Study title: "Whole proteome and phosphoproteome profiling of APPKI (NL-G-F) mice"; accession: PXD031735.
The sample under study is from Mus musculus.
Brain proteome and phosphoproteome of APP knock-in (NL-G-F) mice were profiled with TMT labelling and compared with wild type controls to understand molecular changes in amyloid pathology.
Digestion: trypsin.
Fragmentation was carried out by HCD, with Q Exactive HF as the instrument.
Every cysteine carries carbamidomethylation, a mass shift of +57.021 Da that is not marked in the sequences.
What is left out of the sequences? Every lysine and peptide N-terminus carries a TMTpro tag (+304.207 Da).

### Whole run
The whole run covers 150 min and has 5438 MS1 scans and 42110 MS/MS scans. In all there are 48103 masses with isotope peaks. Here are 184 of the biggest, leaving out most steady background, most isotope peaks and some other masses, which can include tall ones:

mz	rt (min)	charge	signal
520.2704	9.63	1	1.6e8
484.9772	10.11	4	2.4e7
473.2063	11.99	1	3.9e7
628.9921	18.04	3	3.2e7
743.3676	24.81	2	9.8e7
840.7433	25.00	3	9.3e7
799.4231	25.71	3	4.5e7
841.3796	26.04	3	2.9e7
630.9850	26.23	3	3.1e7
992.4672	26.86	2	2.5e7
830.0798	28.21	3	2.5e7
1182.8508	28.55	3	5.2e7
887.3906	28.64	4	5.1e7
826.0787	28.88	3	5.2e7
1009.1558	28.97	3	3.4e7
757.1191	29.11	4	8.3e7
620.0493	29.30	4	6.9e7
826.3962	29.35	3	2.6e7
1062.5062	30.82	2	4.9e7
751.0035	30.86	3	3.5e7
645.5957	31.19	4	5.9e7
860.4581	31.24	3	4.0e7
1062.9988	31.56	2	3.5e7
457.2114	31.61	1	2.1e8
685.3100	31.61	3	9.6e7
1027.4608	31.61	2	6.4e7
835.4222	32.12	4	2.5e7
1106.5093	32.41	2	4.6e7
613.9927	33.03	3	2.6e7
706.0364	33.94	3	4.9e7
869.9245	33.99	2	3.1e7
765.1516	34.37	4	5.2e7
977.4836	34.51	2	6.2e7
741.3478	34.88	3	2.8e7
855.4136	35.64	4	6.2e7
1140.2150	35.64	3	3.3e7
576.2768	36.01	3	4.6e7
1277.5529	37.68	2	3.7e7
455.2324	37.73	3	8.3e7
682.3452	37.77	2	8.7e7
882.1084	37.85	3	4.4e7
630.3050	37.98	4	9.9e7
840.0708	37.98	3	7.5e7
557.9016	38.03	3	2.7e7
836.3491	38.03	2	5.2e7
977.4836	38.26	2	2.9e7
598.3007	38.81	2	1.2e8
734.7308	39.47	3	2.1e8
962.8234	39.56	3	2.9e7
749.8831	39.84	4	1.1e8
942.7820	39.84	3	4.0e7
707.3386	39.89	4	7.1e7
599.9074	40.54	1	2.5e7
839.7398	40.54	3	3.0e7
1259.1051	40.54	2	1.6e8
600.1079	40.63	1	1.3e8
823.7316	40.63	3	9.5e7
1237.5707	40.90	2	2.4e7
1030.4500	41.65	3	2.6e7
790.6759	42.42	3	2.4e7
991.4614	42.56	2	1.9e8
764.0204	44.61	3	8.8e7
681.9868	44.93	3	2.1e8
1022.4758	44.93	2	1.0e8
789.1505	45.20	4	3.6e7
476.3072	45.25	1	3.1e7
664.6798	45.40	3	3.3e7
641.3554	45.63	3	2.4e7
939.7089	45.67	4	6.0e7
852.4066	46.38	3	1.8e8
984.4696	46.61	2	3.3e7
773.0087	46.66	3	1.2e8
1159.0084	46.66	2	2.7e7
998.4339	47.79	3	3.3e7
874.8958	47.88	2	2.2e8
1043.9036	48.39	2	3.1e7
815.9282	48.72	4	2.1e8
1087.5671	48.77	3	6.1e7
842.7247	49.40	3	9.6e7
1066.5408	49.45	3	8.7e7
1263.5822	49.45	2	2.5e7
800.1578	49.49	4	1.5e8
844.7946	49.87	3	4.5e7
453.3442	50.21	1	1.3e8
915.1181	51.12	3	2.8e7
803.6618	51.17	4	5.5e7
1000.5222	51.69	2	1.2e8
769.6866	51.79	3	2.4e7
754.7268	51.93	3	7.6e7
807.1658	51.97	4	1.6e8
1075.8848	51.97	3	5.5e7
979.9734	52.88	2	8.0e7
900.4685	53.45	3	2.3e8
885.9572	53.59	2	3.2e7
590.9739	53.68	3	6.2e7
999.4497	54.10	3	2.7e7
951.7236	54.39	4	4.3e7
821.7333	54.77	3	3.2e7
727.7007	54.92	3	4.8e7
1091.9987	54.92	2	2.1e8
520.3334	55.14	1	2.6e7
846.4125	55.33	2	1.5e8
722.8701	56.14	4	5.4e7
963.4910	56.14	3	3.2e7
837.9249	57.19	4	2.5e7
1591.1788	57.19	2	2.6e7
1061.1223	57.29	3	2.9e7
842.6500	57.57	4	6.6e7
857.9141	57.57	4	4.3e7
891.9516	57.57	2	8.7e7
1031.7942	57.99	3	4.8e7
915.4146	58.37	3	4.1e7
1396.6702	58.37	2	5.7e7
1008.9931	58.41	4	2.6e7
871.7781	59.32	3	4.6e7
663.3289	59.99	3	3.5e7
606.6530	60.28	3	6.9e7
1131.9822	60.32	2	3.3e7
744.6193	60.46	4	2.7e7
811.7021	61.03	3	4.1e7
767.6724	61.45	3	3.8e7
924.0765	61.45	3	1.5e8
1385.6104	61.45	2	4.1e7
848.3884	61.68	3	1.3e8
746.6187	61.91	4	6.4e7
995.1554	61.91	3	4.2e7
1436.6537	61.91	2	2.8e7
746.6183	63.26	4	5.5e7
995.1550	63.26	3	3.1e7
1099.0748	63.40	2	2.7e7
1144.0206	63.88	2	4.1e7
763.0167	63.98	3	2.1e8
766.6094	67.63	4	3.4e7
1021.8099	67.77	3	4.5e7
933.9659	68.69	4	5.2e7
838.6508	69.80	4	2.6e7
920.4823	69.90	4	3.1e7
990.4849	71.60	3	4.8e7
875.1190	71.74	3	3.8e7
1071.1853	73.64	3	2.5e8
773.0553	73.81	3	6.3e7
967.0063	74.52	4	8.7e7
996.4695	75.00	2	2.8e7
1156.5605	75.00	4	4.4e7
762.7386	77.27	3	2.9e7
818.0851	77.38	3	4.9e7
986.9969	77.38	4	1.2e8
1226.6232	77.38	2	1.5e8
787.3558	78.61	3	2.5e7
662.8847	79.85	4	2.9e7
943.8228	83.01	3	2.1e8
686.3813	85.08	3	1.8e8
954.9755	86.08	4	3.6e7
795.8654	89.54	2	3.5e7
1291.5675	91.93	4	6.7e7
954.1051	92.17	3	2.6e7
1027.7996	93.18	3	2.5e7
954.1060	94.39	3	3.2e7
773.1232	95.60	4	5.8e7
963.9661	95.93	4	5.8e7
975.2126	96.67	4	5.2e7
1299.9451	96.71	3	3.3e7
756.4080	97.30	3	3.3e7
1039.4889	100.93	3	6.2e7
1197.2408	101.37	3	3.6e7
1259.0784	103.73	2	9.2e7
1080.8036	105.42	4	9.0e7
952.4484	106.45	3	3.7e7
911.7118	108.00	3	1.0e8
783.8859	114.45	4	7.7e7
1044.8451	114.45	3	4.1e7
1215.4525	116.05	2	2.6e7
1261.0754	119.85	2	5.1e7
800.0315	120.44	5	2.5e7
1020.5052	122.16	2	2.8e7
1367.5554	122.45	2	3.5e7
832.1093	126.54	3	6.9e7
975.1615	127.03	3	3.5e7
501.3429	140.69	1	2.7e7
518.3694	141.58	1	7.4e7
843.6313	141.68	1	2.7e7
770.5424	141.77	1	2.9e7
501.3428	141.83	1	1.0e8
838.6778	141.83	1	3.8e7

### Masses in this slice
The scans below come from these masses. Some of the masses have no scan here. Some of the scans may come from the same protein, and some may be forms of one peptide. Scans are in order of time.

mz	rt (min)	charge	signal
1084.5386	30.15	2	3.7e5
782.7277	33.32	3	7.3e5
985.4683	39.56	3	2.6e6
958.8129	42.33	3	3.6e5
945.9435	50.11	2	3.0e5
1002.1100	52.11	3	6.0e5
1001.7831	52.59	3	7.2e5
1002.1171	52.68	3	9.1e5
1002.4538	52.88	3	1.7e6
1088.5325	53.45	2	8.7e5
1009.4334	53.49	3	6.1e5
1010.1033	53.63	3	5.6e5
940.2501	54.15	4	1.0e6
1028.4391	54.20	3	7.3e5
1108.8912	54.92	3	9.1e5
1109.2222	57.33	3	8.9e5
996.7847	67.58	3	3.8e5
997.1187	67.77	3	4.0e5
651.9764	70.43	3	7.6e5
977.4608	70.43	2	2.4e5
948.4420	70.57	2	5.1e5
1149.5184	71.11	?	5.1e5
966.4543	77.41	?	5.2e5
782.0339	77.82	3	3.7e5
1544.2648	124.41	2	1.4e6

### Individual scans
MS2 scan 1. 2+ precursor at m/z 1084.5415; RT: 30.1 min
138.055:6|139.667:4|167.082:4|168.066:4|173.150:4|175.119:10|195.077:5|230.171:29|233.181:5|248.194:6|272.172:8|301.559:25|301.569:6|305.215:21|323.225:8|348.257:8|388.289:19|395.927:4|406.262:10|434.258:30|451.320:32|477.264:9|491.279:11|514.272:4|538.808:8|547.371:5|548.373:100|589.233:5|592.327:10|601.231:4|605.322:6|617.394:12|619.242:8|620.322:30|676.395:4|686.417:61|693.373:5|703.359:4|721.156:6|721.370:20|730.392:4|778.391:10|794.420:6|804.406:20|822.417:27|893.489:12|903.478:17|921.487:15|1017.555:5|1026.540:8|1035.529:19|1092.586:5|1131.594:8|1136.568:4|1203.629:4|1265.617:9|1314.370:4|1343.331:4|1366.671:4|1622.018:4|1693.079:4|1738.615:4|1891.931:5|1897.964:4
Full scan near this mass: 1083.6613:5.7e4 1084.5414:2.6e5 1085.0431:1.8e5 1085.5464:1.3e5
Identified fragments: 451.320: y(1), 548.373: y(2), 434.258: b(1), 491.279: b(2), 620.322: b(3), 721.370: b(4), 822.417: b(5), 921.487: b(6), 1035.529: b(7), 1136.568: b(8), 1265.617: b(9), 1366.671: b(10), 617.394: y(3)-98, 703.359: b(4)-18, 804.406: b(5)-18, 903.478: b(6)-18, 406.262: a(1), 592.327: a(3), 693.373: a(4), 794.420: a(5), 893.489: a(6), 305.215: intact tag
Best match: EGETTVNTETSS[Phospho]PK (95%)
Protein: Serine/threonine-protein kinase WNK3 (Wnk3, Q80XP9)

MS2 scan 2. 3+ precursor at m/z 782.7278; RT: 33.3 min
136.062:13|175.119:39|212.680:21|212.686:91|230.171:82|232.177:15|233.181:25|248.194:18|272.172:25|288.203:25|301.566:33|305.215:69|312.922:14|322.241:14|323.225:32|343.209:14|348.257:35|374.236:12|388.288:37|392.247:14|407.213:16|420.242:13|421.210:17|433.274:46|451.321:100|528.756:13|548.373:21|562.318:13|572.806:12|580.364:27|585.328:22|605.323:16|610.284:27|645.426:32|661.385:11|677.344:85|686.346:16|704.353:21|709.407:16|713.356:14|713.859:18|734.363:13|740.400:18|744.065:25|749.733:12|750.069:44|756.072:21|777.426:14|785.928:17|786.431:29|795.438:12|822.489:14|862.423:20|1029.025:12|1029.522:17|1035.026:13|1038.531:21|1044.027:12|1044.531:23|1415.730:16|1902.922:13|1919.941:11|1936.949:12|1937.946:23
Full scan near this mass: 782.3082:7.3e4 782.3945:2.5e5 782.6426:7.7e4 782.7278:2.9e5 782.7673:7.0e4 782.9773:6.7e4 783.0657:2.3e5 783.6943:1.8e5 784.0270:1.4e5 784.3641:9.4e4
Identified fragments: 451.321: y(1), 580.364: y(2), 709.407: y(3), 822.489: y(4), 433.274: b(1), 562.318: b(2), 677.344: b(3), 734.363: b(4), 862.423: b(5), 785.928: y(12)-98^2, 713.356: b(11)-98^2, 749.733: precursor-98^3, 305.215: intact tag, 713.859: b(11)-98^2 isotope, 750.069: precursor-98^3 isotope, 786.431: y(12)-98^2 isotope
Best match: QEDGQGPRPSS[Phospho]IEEK with an M+1 precursor (70%); QEDGQGPRPS[Phospho]SIEEK with an M+1 precursor (30%)
Protein: Caskin-1 (Caskin1, Q6P9K8)

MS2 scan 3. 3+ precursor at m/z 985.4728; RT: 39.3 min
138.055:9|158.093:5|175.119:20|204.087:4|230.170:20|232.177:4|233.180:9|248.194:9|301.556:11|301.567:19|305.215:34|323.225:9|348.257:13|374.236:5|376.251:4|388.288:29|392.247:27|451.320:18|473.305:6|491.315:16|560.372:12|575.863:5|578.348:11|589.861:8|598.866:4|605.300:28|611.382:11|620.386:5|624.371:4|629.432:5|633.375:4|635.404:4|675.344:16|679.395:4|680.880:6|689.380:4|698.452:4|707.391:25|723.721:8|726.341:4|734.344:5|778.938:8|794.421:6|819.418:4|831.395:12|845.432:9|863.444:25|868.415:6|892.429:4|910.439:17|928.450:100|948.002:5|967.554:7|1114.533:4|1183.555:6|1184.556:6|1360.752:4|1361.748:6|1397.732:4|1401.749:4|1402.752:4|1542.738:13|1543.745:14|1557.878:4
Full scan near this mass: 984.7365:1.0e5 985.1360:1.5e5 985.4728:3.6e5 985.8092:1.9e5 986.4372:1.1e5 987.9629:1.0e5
Identified fragments: 175.119: y(1), 605.300: y(7), 734.344: y(8), 831.395: y(9), 928.450: y(10), 1360.752: y(11), 680.880: y(11)^2, 778.938: y(13)^2, 392.247: b(1), 491.315: b(2), 578.348: b(3), 707.391: b(4), 794.421: b(5), 158.093: y(1)-17, 910.439: y(10)-18, 948.002: y(17)-98^2, 473.305: b(2)-18, 689.380: b(4)-18, 863.444: b(6)-98, 679.395: a(4), 629.432: int(PVK), 305.215: intact tag, 1361.748: y(11) isotope
Best match: SVSESS[Phospho]PGDS[Phospho]PVKPPEGSSGAAR with an M+1 precursor (98%)
Protein: Caskin-1 (Caskin1, Q6P9K8)

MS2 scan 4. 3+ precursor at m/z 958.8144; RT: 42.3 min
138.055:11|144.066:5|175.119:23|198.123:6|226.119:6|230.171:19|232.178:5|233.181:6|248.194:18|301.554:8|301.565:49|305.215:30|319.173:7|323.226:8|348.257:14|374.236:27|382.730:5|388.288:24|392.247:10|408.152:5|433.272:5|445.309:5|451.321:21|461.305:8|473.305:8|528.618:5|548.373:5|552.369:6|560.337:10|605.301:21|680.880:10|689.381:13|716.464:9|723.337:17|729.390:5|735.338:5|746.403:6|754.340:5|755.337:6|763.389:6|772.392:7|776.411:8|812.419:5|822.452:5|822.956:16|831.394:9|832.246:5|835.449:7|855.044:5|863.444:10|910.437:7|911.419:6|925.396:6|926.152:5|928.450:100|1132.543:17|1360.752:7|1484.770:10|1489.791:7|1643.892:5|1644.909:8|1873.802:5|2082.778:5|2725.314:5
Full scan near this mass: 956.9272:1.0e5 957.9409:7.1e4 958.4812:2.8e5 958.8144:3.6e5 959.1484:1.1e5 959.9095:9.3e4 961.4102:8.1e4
Identified fragments: 175.119: y(1), 605.301: y(7), 831.394: y(9), 928.450: y(10), 1360.752: y(11), 680.880: y(11)^2, 1643.892: y(14), 822.452: y(14)^2, 392.247: b(1), 910.437: y(10)-18, 911.419: y(10)-17, 473.305: b(2)-18, 560.337: b(3)-98, 689.381: b(4)-98, 776.411: b(5)-98, 863.444: b(6)-98, 1132.543: b(9)-98, 716.464: int(SPVK), 305.215: intact tag, 822.956: y(14)^2 isotope, 1644.909: y(14) isotope
Best match: SVS[Phospho]ESSPGDSPVKPPEGSSGAAR with an M+1 precursor (55%); S[Phospho]VSESSPGDSPVKPPEGSSGAAR with an M+1 precursor (15%); SVSESS[Phospho]PGDSPVKPPEGSSGAAR with an M+1 precursor (15%); SVSES[Phospho]SPGDSPVKPPEGSSGAAR with an M+1 precursor (10%)
Protein: Caskin-1 (Caskin1, Q6P9K8)

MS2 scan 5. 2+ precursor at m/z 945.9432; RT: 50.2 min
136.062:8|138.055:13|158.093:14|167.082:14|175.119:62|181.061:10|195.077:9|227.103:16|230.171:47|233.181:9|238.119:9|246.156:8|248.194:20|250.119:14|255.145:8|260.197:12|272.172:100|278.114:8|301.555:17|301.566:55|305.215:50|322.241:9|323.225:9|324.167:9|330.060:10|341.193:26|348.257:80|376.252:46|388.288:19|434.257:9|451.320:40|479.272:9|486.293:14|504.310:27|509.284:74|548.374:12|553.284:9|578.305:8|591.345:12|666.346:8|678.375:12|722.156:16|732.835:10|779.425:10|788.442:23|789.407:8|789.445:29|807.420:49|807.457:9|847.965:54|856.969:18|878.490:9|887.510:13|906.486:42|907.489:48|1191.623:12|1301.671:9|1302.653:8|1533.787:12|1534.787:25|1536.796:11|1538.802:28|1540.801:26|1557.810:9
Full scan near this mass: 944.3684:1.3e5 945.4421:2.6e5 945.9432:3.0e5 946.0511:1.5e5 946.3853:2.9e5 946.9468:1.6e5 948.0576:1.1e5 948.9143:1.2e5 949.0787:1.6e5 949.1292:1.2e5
Identified fragments: 175.119: y(1), 272.172: y(2), 376.252: b(1), 504.310: b(2), 591.345: b(3), 678.375: b(4), 807.420: b(5), 906.486: b(6), 158.093: y(1)-17, 255.145: y(2)-17, 341.193: y(3)-98, 509.284: y(5)-98, 789.407: b(5)-18, 348.257: a(1), 779.425: a(5), 878.490: a(6), 305.215: intact tag, 907.489: b(6) isotope
Best match: AQSSEVPLS[Phospho]PAS[Phospho]PR with an M+1 precursor (99%)
Protein: Serine/threonine-protein kinase WNK3 (Wnk3, Q80XP9)

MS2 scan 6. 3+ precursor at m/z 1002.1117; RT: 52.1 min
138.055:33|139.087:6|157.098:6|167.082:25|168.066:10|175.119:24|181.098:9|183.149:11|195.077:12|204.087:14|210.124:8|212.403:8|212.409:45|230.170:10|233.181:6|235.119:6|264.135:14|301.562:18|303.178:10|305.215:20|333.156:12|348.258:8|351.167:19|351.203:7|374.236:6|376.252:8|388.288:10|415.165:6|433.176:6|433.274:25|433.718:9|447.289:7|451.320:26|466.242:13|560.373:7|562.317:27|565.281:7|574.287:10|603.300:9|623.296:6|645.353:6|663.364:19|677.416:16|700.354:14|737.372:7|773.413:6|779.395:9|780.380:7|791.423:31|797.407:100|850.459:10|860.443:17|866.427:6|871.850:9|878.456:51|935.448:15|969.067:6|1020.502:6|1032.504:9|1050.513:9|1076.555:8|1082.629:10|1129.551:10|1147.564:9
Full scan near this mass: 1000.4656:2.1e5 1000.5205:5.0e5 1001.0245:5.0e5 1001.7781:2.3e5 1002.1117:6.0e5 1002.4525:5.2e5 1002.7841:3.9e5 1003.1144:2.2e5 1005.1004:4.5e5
Identified fragments: 175.119: y(1), 303.178: y(2), 466.242: y(3), 603.300: y(4), 700.354: y(5), 797.407: y(6), 433.274: b(1), 562.317: b(2), 663.364: b(3), 791.423: b(4), 878.456: b(5), 1076.555: b(7), 780.380: y(6)-17, 866.427: y(7)-98, 433.718: y(7)-98^2, 1050.513: y(9)-98, 1147.564: y(10)-98, 574.287: y(10)-98^2, 645.353: b(3)-18, 773.413: b(4)-18, 860.443: b(5)-18, 850.459: a(5), 235.119: int(PH), 433.176: int(SPTM[Oxidation]), 623.296: int(PPHYQ), 305.215: intact tag
Best match: QETQSPTM[Oxidation]SPLAS[Phospho]PPSS[Phospho]PPHYQR with an M+1 precursor (75%); QETQSPTM[Oxidation]S[Phospho]PLASPPSS[Phospho]PPHYQR with an M+1 precursor (20%)
Protein: RalBP1-associated Eps domain-containing protein 2 (Reps2, Q80XA6)

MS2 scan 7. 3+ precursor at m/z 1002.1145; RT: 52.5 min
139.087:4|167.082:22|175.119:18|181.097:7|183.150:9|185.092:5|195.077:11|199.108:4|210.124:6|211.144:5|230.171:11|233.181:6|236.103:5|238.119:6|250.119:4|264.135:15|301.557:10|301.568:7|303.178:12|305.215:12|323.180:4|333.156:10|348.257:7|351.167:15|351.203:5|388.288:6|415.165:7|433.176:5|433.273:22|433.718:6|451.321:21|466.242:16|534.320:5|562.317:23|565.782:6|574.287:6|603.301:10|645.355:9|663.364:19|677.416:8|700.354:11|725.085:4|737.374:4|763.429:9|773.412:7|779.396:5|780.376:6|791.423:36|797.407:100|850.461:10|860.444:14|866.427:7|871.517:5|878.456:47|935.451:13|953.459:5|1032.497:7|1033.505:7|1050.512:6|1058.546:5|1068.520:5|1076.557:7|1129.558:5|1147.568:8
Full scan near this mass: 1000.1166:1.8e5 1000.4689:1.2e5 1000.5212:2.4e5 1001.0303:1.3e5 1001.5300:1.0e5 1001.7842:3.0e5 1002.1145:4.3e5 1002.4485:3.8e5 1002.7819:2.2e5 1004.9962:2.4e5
Identified fragments: 175.119: y(1), 303.178: y(2), 466.242: y(3), 603.301: y(4), 700.354: y(5), 797.407: y(6), 433.273: b(1), 562.317: b(2), 663.364: b(3), 791.423: b(4), 878.456: b(5), 1076.557: b(7), 780.376: y(6)-17, 866.427: y(7)-98, 433.718: y(7)-98^2, 953.459: y(8)-98, 1050.512: y(9)-98, 1147.568: y(10)-98, 574.287: y(10)-98^2, 645.355: b(3)-18, 773.412: b(4)-18, 860.444: b(5)-18, 1058.546: b(7)-18, 534.320: a(2), 763.429: a(4), 850.461: a(5), 167.082: int(SP-18), 181.097: int(PT-18), 183.150: int(PL-28), 185.092: int(SP), 199.108: int(PT), 211.144: int(PL), 433.176: int(SPTM[Oxidation]), 305.215: intact tag
Best match: QETQSPTM[Oxidation]SPLAS[Phospho]PPSS[Phospho]PPHYQR with an M+1 precursor (75%); QETQSPTM[Oxidation]S[Phospho]PLASPPSS[Phospho]PPHYQR with an M+1 precursor (25%)
Protein: RalBP1-associated Eps domain-containing protein 2 (Reps2, Q80XA6)

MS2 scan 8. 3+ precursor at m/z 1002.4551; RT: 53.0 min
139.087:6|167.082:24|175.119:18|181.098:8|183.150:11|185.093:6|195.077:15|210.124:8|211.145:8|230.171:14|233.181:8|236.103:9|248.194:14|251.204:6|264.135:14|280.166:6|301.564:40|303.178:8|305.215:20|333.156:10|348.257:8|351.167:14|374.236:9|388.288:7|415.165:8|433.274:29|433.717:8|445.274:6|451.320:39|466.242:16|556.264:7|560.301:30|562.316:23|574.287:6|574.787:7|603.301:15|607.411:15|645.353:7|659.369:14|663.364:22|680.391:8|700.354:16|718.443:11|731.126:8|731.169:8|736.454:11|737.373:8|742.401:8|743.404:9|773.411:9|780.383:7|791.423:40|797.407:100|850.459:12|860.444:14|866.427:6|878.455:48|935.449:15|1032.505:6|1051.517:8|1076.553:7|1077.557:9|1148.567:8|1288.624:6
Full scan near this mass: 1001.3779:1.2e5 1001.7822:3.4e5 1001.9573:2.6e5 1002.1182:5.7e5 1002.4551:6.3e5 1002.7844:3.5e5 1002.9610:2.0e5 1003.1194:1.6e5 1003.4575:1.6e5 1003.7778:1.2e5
Identified fragments: 175.119: y(1), 303.178: y(2), 466.242: y(3), 603.301: y(4), 700.354: y(5), 797.407: y(6), 433.274: b(1), 562.316: b(2), 663.364: b(3), 791.423: b(4), 878.455: b(5), 1076.553: b(7), 780.383: y(6)-17, 866.427: y(7)-98, 433.717: y(7)-98^2, 574.287: y(10)-98^2, 645.353: b(3)-18, 773.411: b(4)-18, 860.444: b(5)-18, 850.459: a(5), 167.082: int(SP-18), 183.150: int(PL-28), 185.093: int(SP), 211.145: int(PL), 305.215: intact tag, 574.787: y(10)-98^2 isotope, 1077.557: b(7) isotope
Best match: QETQSPTM[Oxidation]SPLAS[Phospho]PPSS[Phospho]PPHYQR with an M+2 precursor (60%); QETQSPTM[Oxidation]S[Phospho]PLASPPSS[Phospho]PPHYQR with an M+2 precursor (25%); QETQSPTM[Oxidation]SPLASPPS[Phospho]S[Phospho]PPHYQR with an M+2 precursor (10%)
Protein: RalBP1-associated Eps domain-containing protein 2 (Reps2, Q80XA6)

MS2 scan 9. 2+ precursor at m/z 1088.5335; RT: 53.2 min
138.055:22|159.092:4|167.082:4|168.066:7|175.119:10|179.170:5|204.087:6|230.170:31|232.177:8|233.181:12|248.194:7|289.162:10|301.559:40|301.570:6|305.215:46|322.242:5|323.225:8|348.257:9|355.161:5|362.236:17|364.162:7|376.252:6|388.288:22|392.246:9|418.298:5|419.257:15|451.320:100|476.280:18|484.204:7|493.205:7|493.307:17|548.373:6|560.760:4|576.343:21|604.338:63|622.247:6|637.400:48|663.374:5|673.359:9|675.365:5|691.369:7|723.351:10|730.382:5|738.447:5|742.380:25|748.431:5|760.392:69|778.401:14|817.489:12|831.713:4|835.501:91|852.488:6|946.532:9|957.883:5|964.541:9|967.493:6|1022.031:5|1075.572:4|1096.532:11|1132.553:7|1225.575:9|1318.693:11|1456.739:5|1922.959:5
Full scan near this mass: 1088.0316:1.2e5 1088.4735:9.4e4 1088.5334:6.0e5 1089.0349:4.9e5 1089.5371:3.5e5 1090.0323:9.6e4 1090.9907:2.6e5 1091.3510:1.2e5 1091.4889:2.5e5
Identified fragments: 451.320: y(1), 637.400: y(2), 738.447: y(3), 835.501: y(4), 964.541: y(5), 1318.693: y(8), 362.236: b(1), 419.257: b(2), 476.280: b(3), 604.338: b(4), 691.369: b(5), 817.489: y(4)-18, 946.532: y(5)-18, 1075.572: y(6)-18, 673.359: b(5)-18, 760.392: b(6)-98, 576.343: a(4), 663.374: a(5), 355.161: int(PQE), 484.204: int(PQEE), 159.092: imm W, 305.215: intact tag
Best match: GGGQSS[Phospho]PQEEPTWK (98%)
Protein: Pre-mRNA-splicing factor CWC22 homolog (Cwc22, Q8C5N3)

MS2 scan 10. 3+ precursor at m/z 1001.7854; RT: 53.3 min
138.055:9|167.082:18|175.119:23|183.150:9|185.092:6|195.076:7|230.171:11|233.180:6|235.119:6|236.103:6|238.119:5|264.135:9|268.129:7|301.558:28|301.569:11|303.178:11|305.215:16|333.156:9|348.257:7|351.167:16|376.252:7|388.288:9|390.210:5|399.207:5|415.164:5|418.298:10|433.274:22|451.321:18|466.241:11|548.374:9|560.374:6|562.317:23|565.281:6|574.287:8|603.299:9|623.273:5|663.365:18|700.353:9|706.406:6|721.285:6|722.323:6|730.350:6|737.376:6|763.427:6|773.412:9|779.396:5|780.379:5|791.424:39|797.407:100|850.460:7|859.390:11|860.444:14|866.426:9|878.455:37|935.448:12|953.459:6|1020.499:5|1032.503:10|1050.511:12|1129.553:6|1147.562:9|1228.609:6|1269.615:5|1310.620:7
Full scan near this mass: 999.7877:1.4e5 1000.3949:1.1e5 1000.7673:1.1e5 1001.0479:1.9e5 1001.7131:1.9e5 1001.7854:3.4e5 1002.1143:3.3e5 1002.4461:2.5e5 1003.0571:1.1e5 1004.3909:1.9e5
Identified fragments: 175.119: y(1), 303.178: y(2), 466.241: y(3), 603.299: y(4), 700.353: y(5), 797.407: y(6), 399.207: y(6)^2, 623.273: y(10)^2, 433.274: b(1), 562.317: b(2), 663.365: b(3), 791.424: b(4), 878.455: b(5), 1310.620: b(9), 780.379: y(6)-17, 866.426: y(7)-98, 953.459: y(8)-98, 1050.511: y(9)-98, 1147.562: y(10)-98, 574.287: y(10)-98^2, 773.412: b(4)-18, 860.444: b(5)-18, 763.427: a(4), 850.460: a(5), 167.082: int(SP-18), 185.092: int(SP), 235.119: int(PH), 305.215: intact tag
Best match: QETQSPTM[Oxidation]SPLAS[Phospho]PPSS[Phospho]PPHYQR (95%)
Protein: RalBP1-associated Eps domain-containing protein 2 (Reps2, Q80XA6)

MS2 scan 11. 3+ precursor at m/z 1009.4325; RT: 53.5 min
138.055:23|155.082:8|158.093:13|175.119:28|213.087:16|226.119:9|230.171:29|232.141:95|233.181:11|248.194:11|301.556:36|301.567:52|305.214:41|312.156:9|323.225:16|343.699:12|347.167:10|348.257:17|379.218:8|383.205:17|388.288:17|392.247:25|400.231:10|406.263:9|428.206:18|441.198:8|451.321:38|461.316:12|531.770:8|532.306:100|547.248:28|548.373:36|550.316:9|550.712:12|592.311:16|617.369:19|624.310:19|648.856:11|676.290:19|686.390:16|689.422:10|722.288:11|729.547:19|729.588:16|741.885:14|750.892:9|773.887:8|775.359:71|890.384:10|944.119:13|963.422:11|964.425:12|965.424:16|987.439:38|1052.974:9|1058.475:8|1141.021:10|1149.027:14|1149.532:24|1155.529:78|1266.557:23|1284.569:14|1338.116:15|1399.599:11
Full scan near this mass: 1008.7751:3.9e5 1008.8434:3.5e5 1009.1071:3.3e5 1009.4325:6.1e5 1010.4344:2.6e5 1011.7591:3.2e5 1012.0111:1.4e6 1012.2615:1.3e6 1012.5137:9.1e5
Identified fragments: 175.119: y(1), 232.141: y(2), 347.167: y(3), 547.248: y(5), 676.290: y(6), 775.359: y(7), 890.384: y(8), 987.439: y(9), 1058.475: y(10), 1155.529: y(11), 1284.569: y(12), 1399.599: y(13), 461.316: b(1), 550.712: b(6)^2, 722.288: b(10)^2, 158.093: y(1)-17, 1266.557: y(12)-18, 617.369: b(3)-98, 428.206: b(5)-98^2, 312.156: int(PDV), 441.198: int(PDVE), 305.214: intact tag
Best match: RSS[Phospho]S[Phospho]AM[Oxidation]ASANLADEPAPDVEAEDGR (60%); RS[Phospho]SS[Phospho]AM[Oxidation]ASANLADEPAPDVEAEDGR (35%)
Protein: Caskin-1 (Caskin1, Q6P9K8)

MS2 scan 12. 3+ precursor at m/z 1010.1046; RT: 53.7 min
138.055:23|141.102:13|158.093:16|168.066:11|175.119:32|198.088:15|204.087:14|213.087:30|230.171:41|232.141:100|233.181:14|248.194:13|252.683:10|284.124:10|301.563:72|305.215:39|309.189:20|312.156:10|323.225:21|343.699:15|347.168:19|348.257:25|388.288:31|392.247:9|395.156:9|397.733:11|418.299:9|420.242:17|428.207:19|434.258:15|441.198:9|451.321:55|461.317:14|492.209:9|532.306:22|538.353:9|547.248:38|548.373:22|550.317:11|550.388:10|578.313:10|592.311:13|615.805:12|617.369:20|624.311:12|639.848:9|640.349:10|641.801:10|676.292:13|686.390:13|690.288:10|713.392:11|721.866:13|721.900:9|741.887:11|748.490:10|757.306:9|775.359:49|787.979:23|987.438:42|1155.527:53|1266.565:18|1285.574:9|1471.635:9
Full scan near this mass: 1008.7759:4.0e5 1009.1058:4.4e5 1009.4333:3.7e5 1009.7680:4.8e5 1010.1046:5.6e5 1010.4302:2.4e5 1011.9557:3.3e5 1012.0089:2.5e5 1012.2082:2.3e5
Identified fragments: 175.119: y(1), 232.141: y(2), 347.168: y(3), 547.248: y(5), 676.292: y(6), 775.359: y(7), 987.438: y(9), 1155.527: y(11), 461.317: b(1), 158.093: y(1)-17, 1266.565: y(12)-18, 617.369: b(3)-98, 309.189: b(3)-98^2, 428.207: b(5)-98^2, 284.124: int(APD), 312.156: int(PDV), 441.198: int(PDVE), 305.215: intact tag
Best match: RSS[Phospho]S[Phospho]AM[Oxidation]ASANLADEPAPDVEAEDGR with an M+2 precursor (55%); RS[Phospho]SS[Phospho]AM[Oxidation]ASANLADEPAPDVEAEDGR with an M+2 precursor (25%); RSS[Phospho]SAM[Oxidation]AS[Phospho]ANLADEPAPDVEAEDGR with an M+2 precursor (5%)
Protein: Caskin-1 (Caskin1, Q6P9K8)

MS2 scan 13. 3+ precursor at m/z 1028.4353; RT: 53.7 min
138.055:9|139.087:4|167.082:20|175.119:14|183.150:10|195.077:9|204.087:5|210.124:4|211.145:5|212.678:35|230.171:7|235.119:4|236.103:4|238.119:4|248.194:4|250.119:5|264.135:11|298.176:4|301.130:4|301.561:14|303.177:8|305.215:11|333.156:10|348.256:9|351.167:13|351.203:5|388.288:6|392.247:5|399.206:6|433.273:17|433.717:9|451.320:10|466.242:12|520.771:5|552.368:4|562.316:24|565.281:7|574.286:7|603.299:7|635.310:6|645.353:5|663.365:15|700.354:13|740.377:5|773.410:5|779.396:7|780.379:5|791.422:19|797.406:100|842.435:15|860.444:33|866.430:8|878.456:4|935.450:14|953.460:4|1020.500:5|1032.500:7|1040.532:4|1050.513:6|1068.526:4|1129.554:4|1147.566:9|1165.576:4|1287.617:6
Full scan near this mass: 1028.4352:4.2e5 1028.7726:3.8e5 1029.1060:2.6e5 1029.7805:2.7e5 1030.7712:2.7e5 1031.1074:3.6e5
Against scan 10, this peptide measures about 79.95 Da heavier. The peaks in common include scan 10's b(5), y(1), y(2), y(3), y(4), y(5), y(6) and y(6)^2.
Identified fragments: 175.119: y(1), 303.177: y(2), 466.242: y(3), 603.299: y(4), 700.354: y(5), 797.406: y(6), 399.206: y(6)^2, 433.273: b(1), 562.316: b(2), 663.365: b(3), 791.422: b(4), 878.456: b(5), 780.379: y(6)-17, 866.430: y(7)-98, 433.717: y(7)-98^2, 953.460: y(8)-98, 1050.513: y(9)-98, 1147.566: y(10)-98, 574.286: y(10)-98^2, 645.353: b(3)-18, 773.410: b(4)-18, 860.444: b(5)-18, 183.150: int(PL-28), 211.145: int(PL), 235.119: int(PH), 301.130: int(HY), 305.215: intact tag
Best match: QETQSPTM[Oxidation]S[Phospho]PLAS[Phospho]PPSS[Phospho]PPHYQR (65%); QETQSPT[Phospho]M[Oxidation]SPLAS[Phospho]PPSS[Phospho]PPHYQR (10%); QETQS[Phospho]PTM[Oxidation]SPLAS[Phospho]PPSS[Phospho]PPHYQR (10%); QETQS[Phospho]PTM[Oxidation]S[Phospho]PLASPPSS[Phospho]PPHYQR (5%)
Protein: RalBP1-associated Eps domain-containing protein 2 (Reps2, Q80XA6)

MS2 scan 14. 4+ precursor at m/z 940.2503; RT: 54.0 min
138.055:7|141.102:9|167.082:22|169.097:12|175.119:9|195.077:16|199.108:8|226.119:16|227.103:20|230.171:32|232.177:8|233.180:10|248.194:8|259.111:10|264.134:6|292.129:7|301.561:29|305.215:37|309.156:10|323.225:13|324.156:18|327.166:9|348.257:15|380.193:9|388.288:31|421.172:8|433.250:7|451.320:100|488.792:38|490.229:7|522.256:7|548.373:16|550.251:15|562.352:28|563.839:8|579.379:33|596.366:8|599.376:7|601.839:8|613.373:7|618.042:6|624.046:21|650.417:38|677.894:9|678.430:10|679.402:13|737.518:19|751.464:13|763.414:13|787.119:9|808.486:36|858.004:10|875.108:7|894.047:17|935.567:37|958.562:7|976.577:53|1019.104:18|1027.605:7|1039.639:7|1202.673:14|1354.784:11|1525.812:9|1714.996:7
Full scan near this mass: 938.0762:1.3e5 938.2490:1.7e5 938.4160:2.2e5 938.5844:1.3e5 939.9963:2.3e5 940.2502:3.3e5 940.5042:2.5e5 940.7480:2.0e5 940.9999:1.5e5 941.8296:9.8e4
Identified fragments: 451.320: y(1), 579.379: y(2), 650.417: y(3), 751.464: y(4), 808.486: y(5), 976.577: y(7), 488.792: y(7)^2, 1202.673: y(9), 601.839: y(9)^2, 1525.812: y(12), 763.414: y(12)^2, 737.518: b(1), 1039.639: b(4), 563.839: b(5)^2, 613.373: b(6)^2, 1354.784: b(7), 677.894: b(7)^2, 894.047: b(8)^2, 596.366: b(8)^3, 562.352: y(2)-17, 958.562: y(7)-18, 935.567: b(9)-98^2, 141.102: int(PA-28), 169.097: int(PA), 199.108: int(PE-28), 226.119: int(PAG), 227.103: int(PE), 324.156: int(PPE), 327.166: int(PAGT), 550.251: int(PPEPE), 305.215: intact tag
Best match: KTSNSVEKT[Phospho]PS[Phospho]PPEPEPAGTAQK with an M+1 precursor (99%)
Protein: Brain enriched myelin associated protein 1 (Bcas1, F7BNZ5)

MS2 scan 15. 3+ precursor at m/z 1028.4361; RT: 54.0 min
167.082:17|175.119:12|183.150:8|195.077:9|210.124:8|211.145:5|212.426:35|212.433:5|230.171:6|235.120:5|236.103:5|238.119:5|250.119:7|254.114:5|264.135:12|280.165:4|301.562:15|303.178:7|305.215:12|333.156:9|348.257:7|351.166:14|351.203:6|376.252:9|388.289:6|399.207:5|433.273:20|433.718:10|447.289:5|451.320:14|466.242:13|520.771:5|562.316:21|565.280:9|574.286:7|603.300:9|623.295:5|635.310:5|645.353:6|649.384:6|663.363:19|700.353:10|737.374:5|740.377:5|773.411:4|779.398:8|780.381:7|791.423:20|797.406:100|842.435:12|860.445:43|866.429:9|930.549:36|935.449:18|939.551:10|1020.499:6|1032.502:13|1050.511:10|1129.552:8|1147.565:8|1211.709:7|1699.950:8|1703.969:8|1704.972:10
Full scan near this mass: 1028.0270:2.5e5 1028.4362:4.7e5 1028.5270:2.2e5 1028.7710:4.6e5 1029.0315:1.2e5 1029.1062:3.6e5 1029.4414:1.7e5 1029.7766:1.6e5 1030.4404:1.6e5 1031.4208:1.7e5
Relative to scan 10, this peptide measures about 79.95 Da heavier. Shared peaks include scan 10's b(4), y(1), y(2), y(3), y(4), y(5), y(6) and y(6)^2.
Identified fragments: 175.119: y(1), 303.178: y(2), 466.242: y(3), 603.300: y(4), 700.353: y(5), 797.406: y(6), 399.207: y(6)^2, 433.273: b(1), 562.316: b(2), 663.363: b(3), 791.423: b(4), 780.381: y(6)-17, 866.429: y(7)-98, 433.718: y(7)-98^2, 1050.511: y(9)-98, 1147.565: y(10)-98, 574.286: y(10)-98^2, 645.353: b(3)-18, 773.411: b(4)-18, 860.445: b(5)-98, 183.150: int(PL-28), 211.145: int(PL), 235.120: int(PH), 623.295: int(PPHYQ), 305.215: intact tag
Best match: QETQS[Phospho]PTM[Oxidation]SPLAS[Phospho]PPSS[Phospho]PPHYQR (55%); QETQS[Phospho]PTM[Oxidation]S[Phospho]PLASPPSS[Phospho]PPHYQR (30%); QETQS[Phospho]PT[Phospho]M[Oxidation]SPLASPPSS[Phospho]PPHYQR (5%); QETQSPTM[Oxidation]S[Phospho]PLAS[Phospho]PPSS[Phospho]PPHYQR (5%)
Protein: RalBP1-associated Eps domain-containing protein 2 (Reps2, Q80XA6)

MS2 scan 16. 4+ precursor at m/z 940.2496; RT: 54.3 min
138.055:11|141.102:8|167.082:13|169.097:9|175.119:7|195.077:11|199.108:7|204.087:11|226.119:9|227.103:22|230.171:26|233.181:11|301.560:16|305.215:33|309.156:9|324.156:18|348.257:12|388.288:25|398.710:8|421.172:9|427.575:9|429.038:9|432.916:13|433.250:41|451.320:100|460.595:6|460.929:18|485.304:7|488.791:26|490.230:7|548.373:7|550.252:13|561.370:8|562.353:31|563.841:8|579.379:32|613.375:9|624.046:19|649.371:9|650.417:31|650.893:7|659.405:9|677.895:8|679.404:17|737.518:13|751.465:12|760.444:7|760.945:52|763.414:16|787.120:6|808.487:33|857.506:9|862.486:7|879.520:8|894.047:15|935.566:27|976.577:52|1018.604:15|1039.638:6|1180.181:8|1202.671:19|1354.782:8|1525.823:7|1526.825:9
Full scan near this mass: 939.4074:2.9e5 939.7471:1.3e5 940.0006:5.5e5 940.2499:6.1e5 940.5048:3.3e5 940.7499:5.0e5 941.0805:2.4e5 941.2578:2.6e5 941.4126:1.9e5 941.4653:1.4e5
Identified fragments: 451.320: y(1), 579.379: y(2), 650.417: y(3), 751.465: y(4), 808.487: y(5), 879.520: y(6), 976.577: y(7), 488.791: y(7)^2, 1202.671: y(9), 1525.823: y(12), 763.414: y(12)^2, 737.518: b(1), 1039.638: b(4), 563.841: b(5)^2, 613.375: b(6)^2, 1354.782: b(7), 677.895: b(7)^2, 894.047: b(8)^2, 561.370: y(2)-18, 562.353: y(2)-17, 935.566: b(9)-98^2, 141.102: int(PA-28), 169.097: int(PA), 199.108: int(PE-28), 226.119: int(PAG), 227.103: int(PE), 324.156: int(PPE), 550.252: int(PPEPE), 305.215: intact tag, 1526.825: y(12) isotope
Best match: KTSNSVEKT[Phospho]PS[Phospho]PPEPEPAGTAQK with an M+1 precursor (99%)
Protein: Brain enriched myelin associated protein 1 (Bcas1, F7BNZ5)

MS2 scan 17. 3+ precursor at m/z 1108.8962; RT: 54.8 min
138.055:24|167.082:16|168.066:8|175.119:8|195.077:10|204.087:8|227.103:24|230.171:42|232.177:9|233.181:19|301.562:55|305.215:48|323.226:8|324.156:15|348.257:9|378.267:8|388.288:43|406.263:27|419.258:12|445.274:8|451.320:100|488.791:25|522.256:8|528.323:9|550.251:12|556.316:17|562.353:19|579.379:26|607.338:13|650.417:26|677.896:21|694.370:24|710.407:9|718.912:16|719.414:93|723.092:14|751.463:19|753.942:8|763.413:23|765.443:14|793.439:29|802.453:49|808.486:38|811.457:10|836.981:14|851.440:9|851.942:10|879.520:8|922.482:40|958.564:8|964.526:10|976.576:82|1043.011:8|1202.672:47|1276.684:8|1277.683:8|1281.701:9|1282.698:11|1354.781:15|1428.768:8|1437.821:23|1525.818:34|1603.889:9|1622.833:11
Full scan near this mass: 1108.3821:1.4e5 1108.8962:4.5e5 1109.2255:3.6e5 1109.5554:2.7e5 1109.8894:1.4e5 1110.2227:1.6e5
Identified fragments: 451.320: y(1), 579.379: y(2), 650.417: y(3), 751.463: y(4), 808.486: y(5), 879.520: y(6), 976.576: y(7), 488.791: y(7)^2, 1202.672: y(9), 1428.768: y(11), 1525.818: y(12), 763.413: y(12)^2, 406.263: b(1), 607.338: b(3), 694.370: b(4), 793.439: b(5), 922.482: b(6), 1354.781: b(7), 677.896: b(7)^2, 562.353: y(2)-17, 958.564: y(7)-18, 1437.821: b(8)-98, 719.414: b(8)-98^2, 851.440: b(10)-98^2, 378.267: a(1), 765.443: a(5), 227.103: int(PE), 324.156: int(PPE), 550.251: int(PPEPE), 305.215: intact tag, 851.942: b(10)-98^2 isotope
Best match: TSNSVEKT[Phospho]PS[Phospho]PPEPEPAGTAQK (99%)
Protein: Brain enriched myelin associated protein 1 (Bcas1, F7BNZ5)

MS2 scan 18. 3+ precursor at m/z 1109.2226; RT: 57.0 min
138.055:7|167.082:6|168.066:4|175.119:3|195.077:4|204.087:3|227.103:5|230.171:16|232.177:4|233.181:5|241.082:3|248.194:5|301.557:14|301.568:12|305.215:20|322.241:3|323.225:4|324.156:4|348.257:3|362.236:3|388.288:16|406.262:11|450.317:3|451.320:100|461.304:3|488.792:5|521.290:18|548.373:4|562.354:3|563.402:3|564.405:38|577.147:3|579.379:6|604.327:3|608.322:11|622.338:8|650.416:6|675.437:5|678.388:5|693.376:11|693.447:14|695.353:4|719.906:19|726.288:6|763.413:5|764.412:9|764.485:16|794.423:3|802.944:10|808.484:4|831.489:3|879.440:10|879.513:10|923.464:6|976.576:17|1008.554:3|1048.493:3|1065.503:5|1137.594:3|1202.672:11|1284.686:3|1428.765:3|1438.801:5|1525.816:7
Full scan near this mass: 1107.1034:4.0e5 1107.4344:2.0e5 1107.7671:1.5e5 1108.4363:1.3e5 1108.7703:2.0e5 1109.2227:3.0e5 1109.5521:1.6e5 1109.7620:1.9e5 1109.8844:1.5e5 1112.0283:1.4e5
Compared with scan 17, this peptide measures about 0.98 Da heavier. The peaks in common include that scan's y(3), y(5), y(7), y(7)^2, y(9), y(11), y(12) and y(12)^2. Moved by the same mass: that scan's b(3) to 608.322.
Identified fragments: 451.320: y(1), 579.379: y(2), 650.416: y(3), 808.484: y(5), 976.576: y(7), 488.792: y(7)^2, 1202.672: y(9), 1428.765: y(11), 1525.816: y(12), 763.413: y(12)^2, 406.262: b(1), 608.322: b(3), 562.354: y(2)-17, 324.156: int(PPE), 305.215: intact tag
Best match: TSN[Deamidated]S[Phospho]VEKT[Phospho]PSPPEPEPAGTAQK (60%); TSNSVEKT[Phospho]PS[Phospho]PPEPEPAGTAQK with an M+1 precursor (10%)
Protein: Brain enriched myelin associated protein 1 (Bcas1, F7BNZ5), if the peptide is right

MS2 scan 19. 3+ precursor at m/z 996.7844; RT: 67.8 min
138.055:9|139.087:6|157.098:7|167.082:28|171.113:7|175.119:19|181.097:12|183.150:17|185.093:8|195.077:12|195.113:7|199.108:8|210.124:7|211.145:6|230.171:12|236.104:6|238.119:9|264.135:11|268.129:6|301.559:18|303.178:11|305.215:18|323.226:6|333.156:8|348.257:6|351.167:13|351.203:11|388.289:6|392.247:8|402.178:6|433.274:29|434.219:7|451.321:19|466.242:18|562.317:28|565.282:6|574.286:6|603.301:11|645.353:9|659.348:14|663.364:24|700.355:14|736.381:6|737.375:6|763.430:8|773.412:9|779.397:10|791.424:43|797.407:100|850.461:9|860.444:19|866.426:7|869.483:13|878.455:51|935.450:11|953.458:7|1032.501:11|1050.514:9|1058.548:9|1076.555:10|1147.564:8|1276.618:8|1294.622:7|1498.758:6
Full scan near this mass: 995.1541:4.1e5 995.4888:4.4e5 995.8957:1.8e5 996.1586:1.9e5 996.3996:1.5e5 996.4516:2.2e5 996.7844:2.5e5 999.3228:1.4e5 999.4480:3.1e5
Identified fragments: 175.119: y(1), 303.178: y(2), 466.242: y(3), 603.301: y(4), 700.355: y(5), 797.407: y(6), 433.274: b(1), 562.317: b(2), 663.364: b(3), 791.424: b(4), 878.455: b(5), 1076.555: b(7), 1294.622: b(9), 866.426: y(7)-98, 953.458: y(8)-98, 1050.514: y(9)-98, 1147.564: y(10)-98, 574.286: y(10)-98^2, 645.353: b(3)-18, 773.412: b(4)-18, 860.444: b(5)-18, 1058.548: b(7)-18, 1276.618: b(9)-18, 763.430: a(4), 850.461: a(5), 157.098: int(SP-28), 167.082: int(SP-18), 171.113: int(PT-28), 181.097: int(PT-18), 183.150: int(PL-28), 185.093: int(SP), 195.113: int(PP), 199.108: int(PT), 211.145: int(PL), 305.215: intact tag
Best match: QETQSPTMSPLAS[Phospho]PPSS[Phospho]PPHYQR with an M+1 precursor (95%)
Protein: RalBP1-associated Eps domain-containing protein 2 (Reps2, Q80XA6)

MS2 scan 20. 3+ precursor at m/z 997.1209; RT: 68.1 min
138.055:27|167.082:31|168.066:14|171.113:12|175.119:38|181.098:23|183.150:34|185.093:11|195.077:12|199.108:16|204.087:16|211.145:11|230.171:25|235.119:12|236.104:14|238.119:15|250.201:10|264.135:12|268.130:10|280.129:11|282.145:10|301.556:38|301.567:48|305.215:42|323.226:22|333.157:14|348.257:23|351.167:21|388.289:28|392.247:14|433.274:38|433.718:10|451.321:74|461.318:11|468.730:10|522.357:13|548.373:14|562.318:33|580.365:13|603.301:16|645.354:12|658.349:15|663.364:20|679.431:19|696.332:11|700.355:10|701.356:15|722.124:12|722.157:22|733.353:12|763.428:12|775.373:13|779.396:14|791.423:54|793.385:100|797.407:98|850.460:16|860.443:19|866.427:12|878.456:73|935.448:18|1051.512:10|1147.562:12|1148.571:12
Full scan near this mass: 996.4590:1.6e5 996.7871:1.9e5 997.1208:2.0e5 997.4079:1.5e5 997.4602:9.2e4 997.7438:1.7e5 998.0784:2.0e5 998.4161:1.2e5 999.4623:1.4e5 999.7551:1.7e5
Identified fragments: 175.119: y(1), 603.301: y(4), 700.355: y(5), 797.407: y(6), 433.274: b(1), 562.318: b(2), 663.364: b(3), 791.423: b(4), 878.456: b(5), 866.427: y(7)-98, 433.718: y(7)-98^2, 1147.562: y(10)-98, 645.354: b(3)-18, 860.443: b(5)-18, 763.428: a(4), 850.460: a(5), 264.135: int(PPS-18), 282.145: int(PPS), 305.215: intact tag, 701.356: y(5) isotope, 1148.571: y(10)-98 isotope
Best match: QETQSPTMSPLAS[Phospho]PPSS[Phospho]PPHYQR with an M+2 precursor (75%); QETQSPTMS[Phospho]PLASPPSS[Phospho]PPHYQR with an M+2 precursor (10%); QETQSPTMSPLASPPS[Phospho]S[Phospho]PPHYQR with an M+2 precursor (5%)
Protein: RalBP1-associated Eps domain-containing protein 2 (Reps2, Q80XA6)

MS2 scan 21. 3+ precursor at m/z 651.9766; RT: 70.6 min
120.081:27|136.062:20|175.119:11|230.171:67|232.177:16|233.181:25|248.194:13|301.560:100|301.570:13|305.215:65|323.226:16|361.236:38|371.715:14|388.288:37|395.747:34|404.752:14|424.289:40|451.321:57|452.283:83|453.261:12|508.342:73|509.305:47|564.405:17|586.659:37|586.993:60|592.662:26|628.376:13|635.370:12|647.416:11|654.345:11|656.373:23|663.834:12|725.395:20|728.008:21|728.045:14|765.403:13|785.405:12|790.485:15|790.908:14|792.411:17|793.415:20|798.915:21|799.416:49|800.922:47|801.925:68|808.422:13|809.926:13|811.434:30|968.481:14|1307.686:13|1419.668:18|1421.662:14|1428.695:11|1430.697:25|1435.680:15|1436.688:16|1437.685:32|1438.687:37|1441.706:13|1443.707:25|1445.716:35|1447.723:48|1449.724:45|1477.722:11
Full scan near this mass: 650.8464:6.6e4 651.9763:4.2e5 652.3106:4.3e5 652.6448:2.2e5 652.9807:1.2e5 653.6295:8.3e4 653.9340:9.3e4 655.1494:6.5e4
Identified fragments: 451.321: y(1), 508.342: y(2), 361.236: y(4)^2, 452.283: b(1), 509.305: b(2), 656.373: b(3), 647.416: y(3)-17, 790.485: y(5)-98, 395.747: y(5)-98^2, 453.261: y(6)-98^2, 725.395: b(4)-98, 968.481: b(6)-98, 424.289: a(1), 628.376: a(3), 120.081: imm F, 305.215: intact tag
Best match: FGFS[Phospho]QDS[Phospho]GRGK (99%)
Protein: Leucine zipper putative tumor suppressor 1 (Lzts1, P60853)

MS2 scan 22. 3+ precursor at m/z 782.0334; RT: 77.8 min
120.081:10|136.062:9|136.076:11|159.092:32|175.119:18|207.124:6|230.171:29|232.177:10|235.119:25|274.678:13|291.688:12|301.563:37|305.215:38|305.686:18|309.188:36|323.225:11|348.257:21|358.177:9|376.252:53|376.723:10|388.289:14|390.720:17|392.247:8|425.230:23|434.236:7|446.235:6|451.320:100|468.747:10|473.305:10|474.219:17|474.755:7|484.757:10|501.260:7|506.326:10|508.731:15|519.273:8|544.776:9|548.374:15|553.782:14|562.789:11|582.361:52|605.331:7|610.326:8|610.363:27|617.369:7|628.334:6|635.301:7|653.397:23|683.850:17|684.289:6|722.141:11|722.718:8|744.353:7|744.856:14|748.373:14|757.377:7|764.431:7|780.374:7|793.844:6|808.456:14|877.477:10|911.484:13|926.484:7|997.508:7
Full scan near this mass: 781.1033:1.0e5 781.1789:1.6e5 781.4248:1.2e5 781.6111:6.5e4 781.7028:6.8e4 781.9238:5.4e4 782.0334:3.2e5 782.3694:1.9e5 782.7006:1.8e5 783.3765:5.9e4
Identified fragments: 451.320: y(1), 582.361: y(2), 291.688: y(2)^2, 653.397: y(3), 911.484: y(5), 392.247: b(1), 274.678: b(2)^2, 358.177: b(3)^2, 764.431: y(4)-18, 617.369: b(3)-98, 309.188: b(3)-98^2, 390.720: b(4)-98^2, 474.219: b(5)-98^2, 136.076: imm Y, 305.215: intact tag
Best match: SRS[Phospho]YS[Phospho]STSIEEAMK (45%); SRS[Phospho]YSS[Phospho]TSIEEAMK (20%); SRS[Phospho]YSSTS[Phospho]IEEAMK (20%); SRS[Phospho]YSST[Phospho]SIEEAMK (15%)
Protein: RalBP1-associated Eps domain-containing protein 2 (Reps2, Q80XA6)

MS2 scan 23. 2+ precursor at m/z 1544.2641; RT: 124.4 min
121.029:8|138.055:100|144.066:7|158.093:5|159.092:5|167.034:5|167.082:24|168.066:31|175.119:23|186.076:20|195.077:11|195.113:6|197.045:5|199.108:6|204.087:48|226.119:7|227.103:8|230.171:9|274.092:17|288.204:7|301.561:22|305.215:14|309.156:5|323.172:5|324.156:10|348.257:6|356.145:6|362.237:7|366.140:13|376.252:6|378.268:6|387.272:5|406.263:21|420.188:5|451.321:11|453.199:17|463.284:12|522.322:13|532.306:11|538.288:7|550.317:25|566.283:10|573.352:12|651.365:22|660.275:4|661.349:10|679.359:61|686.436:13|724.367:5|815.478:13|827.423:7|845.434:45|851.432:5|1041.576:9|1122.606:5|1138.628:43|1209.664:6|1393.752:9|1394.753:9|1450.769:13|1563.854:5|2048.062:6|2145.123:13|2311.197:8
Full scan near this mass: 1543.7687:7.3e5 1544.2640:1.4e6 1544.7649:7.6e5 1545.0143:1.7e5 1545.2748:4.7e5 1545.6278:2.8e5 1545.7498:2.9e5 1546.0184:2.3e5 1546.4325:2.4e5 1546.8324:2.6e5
Identified fragments: 175.119: y(1), 288.204: y(2), 387.272: y(3), 573.352: y(4), 686.436: y(5), 815.478: y(6), 1041.576: y(8), 1138.628: y(9), 1209.664: y(10), 1393.752: y(12), 1450.769: y(13), 1563.854: y(14), 406.263: b(1), 463.284: b(2), 550.317: b(3), 679.359: b(4), 158.093: y(1)-17, 532.306: b(3)-18, 661.349: b(4)-18, 845.434: b(6)-98, 378.268: a(1), 522.322: a(3), 651.365: a(4), 195.113: int(PP), 199.108: int(EP-28), 226.119: int(PQ), 227.103: int(EP), 323.172: int(PPQ), 324.156: int(PPE), 356.145: int(PEE), 453.199: int(PPEE), 566.283: int(PPEEI), 159.092: imm W, 305.215: intact tag, 1394.753: y(12) isotope
Best match: TGSEPS[Phospho]PPQGGGSLGPSAPPEEIWVLR with an M+1 precursor (85%); TGSEPS[Phospho]PPQ[Deamidated]GGGSLGPSAPPEEIWVLR (10%)
Protein: Caskin-1 (Caskin1, Q6P9K8)

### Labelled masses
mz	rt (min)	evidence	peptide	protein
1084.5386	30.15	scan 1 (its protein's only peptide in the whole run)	EGETTVNTETSS[Phospho]PK	Wnk3 (rests on one peptide)
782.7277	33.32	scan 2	QEDGQGPRPSS[Phospho]IEEK with an M+1 precursor (site uncertain)	Caskin1
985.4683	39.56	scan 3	SVSESS[Phospho]PGDS[Phospho]PVKPPEGSSGAAR with an M+1 precursor	Caskin1
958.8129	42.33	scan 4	SVS[Phospho]ESSPGDSPVKPPEGSSGAAR with an M+1 precursor (site uncertain)	Caskin1
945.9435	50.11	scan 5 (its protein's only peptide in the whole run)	AQSSEVPLS[Phospho]PAS[Phospho]PR with an M+1 precursor	Wnk3 (rests on one peptide)
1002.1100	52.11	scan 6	QETQSPTM[Oxidation]SPLAS[Phospho]PPSS[Phospho]PPHYQR with an M+1 precursor (site uncertain)	Reps2
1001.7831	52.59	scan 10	QETQSPTM[Oxidation]SPLAS[Phospho]PPSS[Phospho]PPHYQR	Reps2
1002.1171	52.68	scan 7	QETQSPTM[Oxidation]SPLAS[Phospho]PPSS[Phospho]PPHYQR with an M+1 precursor (site uncertain)	Reps2
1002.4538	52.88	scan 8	QETQSPTM[Oxidation]SPLAS[Phospho]PPSS[Phospho]PPHYQR with an M+2 precursor (site uncertain)	Reps2
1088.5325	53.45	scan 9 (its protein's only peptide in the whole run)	GGGQSS[Phospho]PQEEPTWK	Cwc22 (rests on one peptide)
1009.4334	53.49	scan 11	RSS[Phospho]S[Phospho]AM[Oxidation]ASANLADEPAPDVEAEDGR (site uncertain)	Caskin1
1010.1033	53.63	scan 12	RSS[Phospho]S[Phospho]AM[Oxidation]ASANLADEPAPDVEAEDGR with an M+2 precursor (site uncertain)	Caskin1
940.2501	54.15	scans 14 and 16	KTSNSVEKT[Phospho]PS[Phospho]PPEPEPAGTAQK with an M+1 precursor	Bcas1
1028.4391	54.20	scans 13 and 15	QETQSPTM[Oxidation]S[Phospho]PLAS[Phospho]PPSS[Phospho]PPHYQR (site uncertain)	Reps2
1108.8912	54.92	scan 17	TSNSVEKT[Phospho]PS[Phospho]PPEPEPAGTAQK	Bcas1
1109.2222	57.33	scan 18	TSN[Deamidated]S[Phospho]VEKT[Phospho]PSPPEPEPAGTAQK (uncertain)	Bcas1, if the peptide is right
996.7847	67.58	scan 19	QETQSPTMSPLAS[Phospho]PPSS[Phospho]PPHYQR with an M+1 precursor	Reps2
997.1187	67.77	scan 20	QETQSPTMSPLAS[Phospho]PPSS[Phospho]PPHYQR with an M+2 precursor (site uncertain)	Reps2
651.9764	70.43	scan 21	FGFS[Phospho]QDS[Phospho]GRGK	Lzts1
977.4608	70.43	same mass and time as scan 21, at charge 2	FGFS[Phospho]QDS[Phospho]GRGK	Lzts1
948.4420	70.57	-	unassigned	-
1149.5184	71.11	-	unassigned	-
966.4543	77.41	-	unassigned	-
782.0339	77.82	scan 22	SRS[Phospho]YS[Phospho]STSIEEAMK (site uncertain)	Reps2
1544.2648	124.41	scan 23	TGSEPS[Phospho]PPQGGGSLGPSAPPEEIWVLR with an M+1 precursor	Caskin1

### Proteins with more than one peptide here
- Scans 1 and 5: 2 peptides of Serine/threonine-protein kinase WNK3 (Wnk3, Q80XP9). These scans cover residues 1028-1041 and 1542-1555 of its 1757 residues.
- Scans 2, 3, 4, 11, 12 and 23: 4 peptides of Caskin-1 (Caskin1, Q6P9K8). These scans cover residues 353-379, 423-445, 954-978 and 1392-1406 of its 1431 residues.
- Scans 6, 7, 8, 10, 13, 15, 19, 20 and 22: 2 peptides of RalBP1-associated Eps domain-containing protein 2 (Reps2, Q80XA6). These scans cover residues 169-191 and 446-459 of its 647 residues.
- Scans 14, 16 and 17: 2 peptides of Brain enriched myelin associated protein 1 (Bcas1, F7BNZ5). These scans cover residues 261-283 of its 379 residues. Scan 18 may belong here too.